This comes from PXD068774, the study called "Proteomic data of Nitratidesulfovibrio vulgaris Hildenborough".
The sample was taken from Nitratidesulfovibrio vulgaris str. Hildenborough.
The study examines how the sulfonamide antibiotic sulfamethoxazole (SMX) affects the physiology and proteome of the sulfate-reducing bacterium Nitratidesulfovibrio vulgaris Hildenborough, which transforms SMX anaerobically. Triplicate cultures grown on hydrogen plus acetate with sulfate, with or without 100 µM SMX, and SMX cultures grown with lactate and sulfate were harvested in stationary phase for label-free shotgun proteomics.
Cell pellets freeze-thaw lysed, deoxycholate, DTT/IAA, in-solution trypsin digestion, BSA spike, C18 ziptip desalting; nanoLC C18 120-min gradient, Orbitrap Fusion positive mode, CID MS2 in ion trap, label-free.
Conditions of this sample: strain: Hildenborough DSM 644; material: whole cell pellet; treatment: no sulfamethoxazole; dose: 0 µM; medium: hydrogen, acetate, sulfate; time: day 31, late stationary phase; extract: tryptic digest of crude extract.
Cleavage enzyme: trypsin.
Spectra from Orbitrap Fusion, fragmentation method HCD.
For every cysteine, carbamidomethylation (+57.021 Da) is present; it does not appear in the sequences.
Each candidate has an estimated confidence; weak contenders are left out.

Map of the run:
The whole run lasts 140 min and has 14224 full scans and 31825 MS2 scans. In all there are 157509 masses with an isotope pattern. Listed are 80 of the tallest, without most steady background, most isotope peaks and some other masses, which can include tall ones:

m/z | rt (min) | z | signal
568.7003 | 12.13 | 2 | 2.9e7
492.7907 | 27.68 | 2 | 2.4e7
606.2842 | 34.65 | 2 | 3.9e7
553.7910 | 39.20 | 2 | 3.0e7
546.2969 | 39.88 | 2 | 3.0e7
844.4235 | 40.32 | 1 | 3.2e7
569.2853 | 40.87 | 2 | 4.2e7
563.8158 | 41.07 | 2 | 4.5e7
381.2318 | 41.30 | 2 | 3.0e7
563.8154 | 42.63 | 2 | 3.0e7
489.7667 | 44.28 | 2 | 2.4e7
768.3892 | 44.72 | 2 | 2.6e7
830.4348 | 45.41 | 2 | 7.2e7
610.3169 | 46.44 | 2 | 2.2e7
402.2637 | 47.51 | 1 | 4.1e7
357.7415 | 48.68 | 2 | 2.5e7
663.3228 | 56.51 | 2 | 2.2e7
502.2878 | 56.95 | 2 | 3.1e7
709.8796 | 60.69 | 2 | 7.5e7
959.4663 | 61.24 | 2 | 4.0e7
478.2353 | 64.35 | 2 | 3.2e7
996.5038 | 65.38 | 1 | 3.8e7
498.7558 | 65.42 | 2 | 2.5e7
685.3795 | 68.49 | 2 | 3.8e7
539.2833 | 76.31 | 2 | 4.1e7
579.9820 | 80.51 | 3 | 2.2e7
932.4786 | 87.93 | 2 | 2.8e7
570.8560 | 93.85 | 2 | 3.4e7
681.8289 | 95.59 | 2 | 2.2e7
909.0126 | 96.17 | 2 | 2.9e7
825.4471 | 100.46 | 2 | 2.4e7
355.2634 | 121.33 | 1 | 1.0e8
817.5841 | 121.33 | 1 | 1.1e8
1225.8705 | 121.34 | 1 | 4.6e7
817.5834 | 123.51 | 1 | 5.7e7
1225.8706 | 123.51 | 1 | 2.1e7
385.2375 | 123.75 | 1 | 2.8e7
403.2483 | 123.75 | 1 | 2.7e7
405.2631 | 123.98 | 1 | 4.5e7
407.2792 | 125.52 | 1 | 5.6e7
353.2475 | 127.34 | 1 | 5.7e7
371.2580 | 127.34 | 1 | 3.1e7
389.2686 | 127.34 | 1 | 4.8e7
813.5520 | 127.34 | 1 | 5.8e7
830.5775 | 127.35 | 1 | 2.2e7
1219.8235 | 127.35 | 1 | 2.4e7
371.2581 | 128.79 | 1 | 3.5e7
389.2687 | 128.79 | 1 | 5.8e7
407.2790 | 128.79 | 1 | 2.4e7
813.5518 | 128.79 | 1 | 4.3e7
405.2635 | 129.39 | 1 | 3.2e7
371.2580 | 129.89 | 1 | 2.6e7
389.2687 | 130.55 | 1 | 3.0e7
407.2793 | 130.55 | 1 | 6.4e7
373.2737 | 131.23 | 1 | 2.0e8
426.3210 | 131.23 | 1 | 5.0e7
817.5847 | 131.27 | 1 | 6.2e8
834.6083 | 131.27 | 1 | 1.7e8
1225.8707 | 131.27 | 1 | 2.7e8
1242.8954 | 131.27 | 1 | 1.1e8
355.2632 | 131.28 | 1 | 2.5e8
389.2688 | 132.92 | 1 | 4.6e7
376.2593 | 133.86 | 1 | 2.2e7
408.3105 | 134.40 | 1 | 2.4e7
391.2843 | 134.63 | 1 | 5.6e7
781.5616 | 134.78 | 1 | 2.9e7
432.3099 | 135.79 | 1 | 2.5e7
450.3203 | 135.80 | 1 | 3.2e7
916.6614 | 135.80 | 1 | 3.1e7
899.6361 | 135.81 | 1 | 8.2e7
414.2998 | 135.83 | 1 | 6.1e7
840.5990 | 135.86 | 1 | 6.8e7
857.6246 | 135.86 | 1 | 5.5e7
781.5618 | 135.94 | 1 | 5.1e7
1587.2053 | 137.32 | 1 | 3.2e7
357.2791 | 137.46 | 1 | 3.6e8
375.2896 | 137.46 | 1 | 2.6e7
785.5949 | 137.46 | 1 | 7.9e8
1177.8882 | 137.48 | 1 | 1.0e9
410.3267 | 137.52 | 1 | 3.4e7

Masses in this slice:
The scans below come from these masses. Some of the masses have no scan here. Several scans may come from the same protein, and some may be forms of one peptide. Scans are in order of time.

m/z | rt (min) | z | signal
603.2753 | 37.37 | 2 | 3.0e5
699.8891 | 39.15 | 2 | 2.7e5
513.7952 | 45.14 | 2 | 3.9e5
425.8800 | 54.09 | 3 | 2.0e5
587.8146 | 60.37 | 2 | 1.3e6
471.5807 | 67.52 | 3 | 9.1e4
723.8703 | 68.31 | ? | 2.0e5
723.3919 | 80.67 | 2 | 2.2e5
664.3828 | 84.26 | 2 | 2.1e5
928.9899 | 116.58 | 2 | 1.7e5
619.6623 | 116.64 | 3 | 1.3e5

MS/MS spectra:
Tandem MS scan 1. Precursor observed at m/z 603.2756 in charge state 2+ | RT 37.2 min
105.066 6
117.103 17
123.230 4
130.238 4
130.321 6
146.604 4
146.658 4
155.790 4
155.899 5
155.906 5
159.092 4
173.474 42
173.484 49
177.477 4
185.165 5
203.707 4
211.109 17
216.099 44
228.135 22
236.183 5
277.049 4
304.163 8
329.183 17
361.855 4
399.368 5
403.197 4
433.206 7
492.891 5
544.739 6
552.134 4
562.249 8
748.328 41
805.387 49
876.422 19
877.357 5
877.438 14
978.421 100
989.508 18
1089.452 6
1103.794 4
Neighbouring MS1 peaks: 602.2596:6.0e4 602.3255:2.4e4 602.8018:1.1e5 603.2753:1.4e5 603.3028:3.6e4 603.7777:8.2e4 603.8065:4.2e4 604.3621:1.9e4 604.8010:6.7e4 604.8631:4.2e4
Leading candidate: VQTEWEERE - 99%
From: Biotin attachment protein (DVU_2224, Q729X3)
Identified fragments: 978.42 y7+, 748.33 y5+, 228.14 b2+, 211.11 b2-NH3+, 329.18 b3+, 562.25 y4+, 304.16 y2+, 433.21 y3+, 544.74 y8-H2O++, 1089.45 y8-NH3+, 159.09 immonium W

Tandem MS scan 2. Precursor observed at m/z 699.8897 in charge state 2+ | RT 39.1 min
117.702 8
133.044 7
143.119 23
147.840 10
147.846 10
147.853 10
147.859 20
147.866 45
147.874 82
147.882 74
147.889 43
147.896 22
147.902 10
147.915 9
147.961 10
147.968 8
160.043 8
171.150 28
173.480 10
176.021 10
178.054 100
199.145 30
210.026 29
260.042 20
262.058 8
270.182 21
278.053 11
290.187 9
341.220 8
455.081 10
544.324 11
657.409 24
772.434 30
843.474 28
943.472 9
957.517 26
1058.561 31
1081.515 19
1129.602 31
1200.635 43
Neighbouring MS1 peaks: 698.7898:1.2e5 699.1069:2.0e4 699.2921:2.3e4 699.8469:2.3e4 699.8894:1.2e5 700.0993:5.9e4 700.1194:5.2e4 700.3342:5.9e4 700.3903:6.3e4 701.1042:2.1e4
Leading candidate: VVAATNADLAQAVR - 99%
From: Sigma-54 dependent transcriptional regulator (DVUA0100, Q72WI9)
Identified fragments: 1200.64 y12+, 1129.60 y11+, 1058.56 y10+, 199.15 b2+, 772.43 y7+, 843.47 y8+, 171.15 a2+, 957.52 y9+, 657.41 y6+, 270.18 b3+, 544.32 y5+, 341.22 b4+

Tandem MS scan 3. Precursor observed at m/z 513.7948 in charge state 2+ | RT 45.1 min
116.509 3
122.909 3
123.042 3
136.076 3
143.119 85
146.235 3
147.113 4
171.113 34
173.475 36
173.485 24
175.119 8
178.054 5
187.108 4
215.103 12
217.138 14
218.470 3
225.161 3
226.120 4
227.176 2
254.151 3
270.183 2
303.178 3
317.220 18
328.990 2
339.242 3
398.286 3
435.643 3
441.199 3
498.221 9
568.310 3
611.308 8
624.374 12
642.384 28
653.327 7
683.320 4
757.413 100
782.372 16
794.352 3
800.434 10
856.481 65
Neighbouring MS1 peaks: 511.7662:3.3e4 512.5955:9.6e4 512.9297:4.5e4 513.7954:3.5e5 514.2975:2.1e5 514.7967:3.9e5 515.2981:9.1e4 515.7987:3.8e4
Leading candidate: GLVDEPVGIK - 85%
From: Pyridine nucleotide-disulfide oxidoreductase (DVU_1772, Q72B66)
Identified fragments: 757.41 y7+, 143.12 a2+, 856.48 y8+, 171.11 b2+, 642.38 y6+, 317.22 y3+, 215.10 int(VD), 624.37 y6-H2O+, 611.31 b6+, 147.11 y1+, 187.11 int(VD-CO), 254.15 int(PVG), 441.20 int(VDEP), 270.18 b3+

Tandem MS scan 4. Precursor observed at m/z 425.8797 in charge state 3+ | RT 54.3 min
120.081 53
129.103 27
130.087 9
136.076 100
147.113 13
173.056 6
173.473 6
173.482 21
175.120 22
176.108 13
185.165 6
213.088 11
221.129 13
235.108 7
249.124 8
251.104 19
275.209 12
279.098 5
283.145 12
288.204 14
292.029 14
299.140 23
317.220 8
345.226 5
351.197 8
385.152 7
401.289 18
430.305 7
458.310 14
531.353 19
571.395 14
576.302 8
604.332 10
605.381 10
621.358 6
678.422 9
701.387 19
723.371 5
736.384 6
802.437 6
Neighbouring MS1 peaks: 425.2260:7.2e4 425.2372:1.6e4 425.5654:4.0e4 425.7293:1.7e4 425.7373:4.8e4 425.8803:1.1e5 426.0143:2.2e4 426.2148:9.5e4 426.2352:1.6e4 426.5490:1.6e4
Leading candidate: YYFTPDVDKK - 99%
From: Biotin attachment protein (DVU_2224, Q729X3)
Identified fragments: 136.08 immonium Y, 120.08 immonium F, 129.10 y1-H2O+, 299.14 a2+, 701.39 y6+, 147.11 y1+, 221.13 int(FT-CO), 275.21 y2+, 213.09 int(PD), 604.33 y5+, 130.09 y1-NH3+, 351.20 y6++, 249.12 int(FT), 802.44 y7+

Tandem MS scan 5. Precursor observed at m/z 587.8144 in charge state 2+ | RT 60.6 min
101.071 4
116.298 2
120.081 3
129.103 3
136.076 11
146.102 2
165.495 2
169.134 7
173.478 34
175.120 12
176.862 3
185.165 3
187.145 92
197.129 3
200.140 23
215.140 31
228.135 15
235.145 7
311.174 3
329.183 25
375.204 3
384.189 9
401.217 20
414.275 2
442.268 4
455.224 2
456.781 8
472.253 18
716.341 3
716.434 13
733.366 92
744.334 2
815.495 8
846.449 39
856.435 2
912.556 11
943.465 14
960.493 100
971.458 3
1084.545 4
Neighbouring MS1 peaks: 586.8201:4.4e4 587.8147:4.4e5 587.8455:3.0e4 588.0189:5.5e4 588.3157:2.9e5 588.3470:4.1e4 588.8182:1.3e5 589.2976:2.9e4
Leading candidate: TLNLFNAPER - 99%
From: Biotin attachment protein (DVU_2224, Q729X3)
Identified fragments: 960.49 y8+, 733.37 y6+, 187.15 a2+, 846.45 y7+, 215.14 b2+, 329.18 b3+, 200.14 int(LN-CO), 401.22 y3+, 472.25 y4+, 228.14 int(LN), 943.47 y8-NH3+, 175.12 y1+, 384.19 y3-NH3+, 442.27 b4+, 311.17 b3-H2O+, 120.08 immonium F, 375.20 int(NLF), 197.13 b2-H2O+, 716.34 y6-NH3+, 414.28 a4+, 455.22 y4-NH3+

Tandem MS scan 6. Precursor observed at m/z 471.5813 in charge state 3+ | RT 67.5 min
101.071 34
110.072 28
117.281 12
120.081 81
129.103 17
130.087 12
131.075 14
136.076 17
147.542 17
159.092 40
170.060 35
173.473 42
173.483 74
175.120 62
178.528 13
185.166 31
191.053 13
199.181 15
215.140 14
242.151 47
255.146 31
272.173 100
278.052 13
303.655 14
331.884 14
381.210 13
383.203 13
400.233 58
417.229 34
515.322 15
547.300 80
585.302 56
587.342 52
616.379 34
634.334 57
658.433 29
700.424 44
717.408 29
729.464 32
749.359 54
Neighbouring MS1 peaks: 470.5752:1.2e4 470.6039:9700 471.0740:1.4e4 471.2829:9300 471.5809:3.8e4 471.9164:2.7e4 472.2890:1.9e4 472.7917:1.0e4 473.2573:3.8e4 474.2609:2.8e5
Leading candidate: LAHTLQDSFQPR - 99%
From: Sigma-54 dependent transcriptional regulator (DVUA0100, Q72WI9)
Identified fragments: 272.17 y2+, 120.08 immonium F, 547.30 y4+, 175.12 y1+, 400.23 y3+, 634.33 y5+, 749.36 y6+, 242.15 int(LQ), 101.07 immonium Q, 255.15 y2-NH3+, 110.07 immonium H, 215.14 int(TL), 383.20 y3-NH3+

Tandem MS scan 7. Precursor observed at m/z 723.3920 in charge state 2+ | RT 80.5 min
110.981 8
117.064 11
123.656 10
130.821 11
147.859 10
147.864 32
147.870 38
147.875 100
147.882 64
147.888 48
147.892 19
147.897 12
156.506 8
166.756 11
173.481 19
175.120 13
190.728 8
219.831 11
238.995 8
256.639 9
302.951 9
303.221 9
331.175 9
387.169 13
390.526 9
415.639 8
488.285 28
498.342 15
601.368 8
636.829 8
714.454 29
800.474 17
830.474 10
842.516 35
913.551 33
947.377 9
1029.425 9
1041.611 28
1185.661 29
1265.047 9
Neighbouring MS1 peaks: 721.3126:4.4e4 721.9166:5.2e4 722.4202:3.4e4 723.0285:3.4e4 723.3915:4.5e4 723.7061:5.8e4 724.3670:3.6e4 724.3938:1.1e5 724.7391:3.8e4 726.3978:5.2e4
Leading candidate: EFQQAQLIAELR - 99%
From: Sigma-54 dependent transcriptional regulator (DVUA0100, Q72WI9)
Identified fragments: 842.52 y7+, 913.55 y8+, 714.45 y6+, 1041.61 y9+, 488.29 y4+, 175.12 y1+, 387.17 b3-H2O+, 601.37 y5+

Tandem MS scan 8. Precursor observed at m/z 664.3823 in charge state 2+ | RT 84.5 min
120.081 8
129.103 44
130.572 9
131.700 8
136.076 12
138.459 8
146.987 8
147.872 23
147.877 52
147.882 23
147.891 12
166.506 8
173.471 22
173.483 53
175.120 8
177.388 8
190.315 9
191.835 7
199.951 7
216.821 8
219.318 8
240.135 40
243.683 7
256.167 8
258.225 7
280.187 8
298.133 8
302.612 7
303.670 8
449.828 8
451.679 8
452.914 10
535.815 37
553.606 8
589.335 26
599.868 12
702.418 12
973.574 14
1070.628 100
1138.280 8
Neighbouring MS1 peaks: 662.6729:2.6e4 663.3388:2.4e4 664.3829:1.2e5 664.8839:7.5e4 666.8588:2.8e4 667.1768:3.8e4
Leading candidate: EKPGTLLATIER - 99%
From: Biotin attachment protein (DVU_2224, Q729X3)
Identified fragments: 1070.63 y10+, 240.14 b2-H2O+, 535.82 y10++, 589.34 y5+, 973.57 y9+, 702.42 y6+, 599.87 y11++, 175.12 y1+

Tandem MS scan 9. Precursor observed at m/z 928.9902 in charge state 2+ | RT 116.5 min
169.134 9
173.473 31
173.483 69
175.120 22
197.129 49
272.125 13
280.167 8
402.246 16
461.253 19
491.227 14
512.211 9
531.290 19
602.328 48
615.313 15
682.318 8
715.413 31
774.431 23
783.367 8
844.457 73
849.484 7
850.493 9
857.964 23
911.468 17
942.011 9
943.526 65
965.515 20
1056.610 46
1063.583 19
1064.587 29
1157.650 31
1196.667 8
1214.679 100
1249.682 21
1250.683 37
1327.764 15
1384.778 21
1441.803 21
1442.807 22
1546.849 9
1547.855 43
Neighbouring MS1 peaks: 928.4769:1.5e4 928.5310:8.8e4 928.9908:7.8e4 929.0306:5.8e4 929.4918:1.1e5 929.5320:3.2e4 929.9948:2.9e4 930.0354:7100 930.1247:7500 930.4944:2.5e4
Leading candidate: DGVGSGGLGTLVELAEQVR - 99%
From: Pyridine nucleotide-disulfide oxidoreductase (DVU_1772, Q72B66)
Identified fragments: 1214.68 y11+, 844.46 y7+, 943.53 y8+, 602.33 y5+, 1056.61 y9+, 1157.65 y10+, 715.41 y6+, 1442.81 y14+ 13C, 175.12 y1+, 1384.78 y13+, 1441.80 y14+, 531.29 y4+, 402.25 y3+, 1327.76 y12+, 272.13 b3+, 512.21 b7-H2O+, 682.32 b9-H2O+, 1196.67 y11-H2O+, 783.37 b10-H2O+
Likely co-fragmented peptide: VPIPTVSVVDFTAILER, charge 2, m/z 928.53; its peaks: 197.13 b2+, 849.48 y7+, 1063.58 y9+, 1249.68 y11+, 1546.85 y14+

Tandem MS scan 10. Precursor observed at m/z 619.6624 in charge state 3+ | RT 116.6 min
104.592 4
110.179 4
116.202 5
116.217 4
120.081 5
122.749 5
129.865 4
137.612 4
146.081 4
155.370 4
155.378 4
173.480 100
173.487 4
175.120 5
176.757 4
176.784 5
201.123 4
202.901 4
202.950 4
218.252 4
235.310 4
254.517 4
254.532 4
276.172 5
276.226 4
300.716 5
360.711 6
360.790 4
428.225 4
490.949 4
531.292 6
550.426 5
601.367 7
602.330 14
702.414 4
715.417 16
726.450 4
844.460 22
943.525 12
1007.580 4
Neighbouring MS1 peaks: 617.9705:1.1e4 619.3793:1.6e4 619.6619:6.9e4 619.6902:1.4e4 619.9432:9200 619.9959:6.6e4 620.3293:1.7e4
The same neutral mass as scan 9, in a different charge state and at about the same time. Recurring here: that scan's y1+, y4+, y5+, y6+, y7+ and y8+.
Leading candidate: DGVGSGGLGTLVELAEQVR - 90%
From: Pyridine nucleotide-disulfide oxidoreductase (DVU_1772, Q72B66)
Identified fragments: 844.46 y7+, 715.42 y6+, 602.33 y5+, 943.53 y8+, 531.29 y4+, 175.12 y1+

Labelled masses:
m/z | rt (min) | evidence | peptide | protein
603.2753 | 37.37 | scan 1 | VQTEWEERE | Biotin attachment protein (Q729X3)
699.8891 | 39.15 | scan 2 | VVAATNADLAQAVR | Sigma-54 dependent transcriptional regulator (Q72WI9)
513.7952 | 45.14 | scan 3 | GLVDEPVGIK | Pyridine nucleotide-disulfide oxidoreductase (Q72B66)
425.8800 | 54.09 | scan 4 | YYFTPDVDKK | Biotin attachment protein (Q729X3)
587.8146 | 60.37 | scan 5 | TLNLFNAPER | Biotin attachment protein (Q729X3)
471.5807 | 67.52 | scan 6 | LAHTLQDSFQPR | Sigma-54 dependent transcriptional regulator (Q72WI9)
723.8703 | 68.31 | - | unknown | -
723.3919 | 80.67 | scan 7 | EFQQAQLIAELR | Sigma-54 dependent transcriptional regulator (Q72WI9)
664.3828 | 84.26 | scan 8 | EKPGTLLATIER | Biotin attachment protein (Q729X3)
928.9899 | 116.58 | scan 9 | DGVGSGGLGTLVELAEQVR | Pyridine nucleotide-disulfide oxidoreductase (Q72B66)
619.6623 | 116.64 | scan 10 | DGVGSGGLGTLVELAEQVR | Pyridine nucleotide-disulfide oxidoreductase (Q72B66)

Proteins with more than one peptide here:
- Scans 1, 4, 5 and 8: 4 peptides of Biotin attachment protein (DVU_2224, Q729X3). These scans cover residues 49-60, 113-122, 125-134 and 208-216 of its 216 residues.
- Scans 2, 6 and 7: 3 peptides of Sigma-54 dependent transcriptional regulator (DVUA0100, Q72WI9). These scans cover residues 123-134, 154-165 and 302-315 of its 575 residues.
- Scans 3, 9 and 10: 2 peptides of Pyridine nucleotide-disulfide oxidoreductase (DVU_1772, Q72B66). These scans cover residues 99-117 and 218-227 of its 673 residues.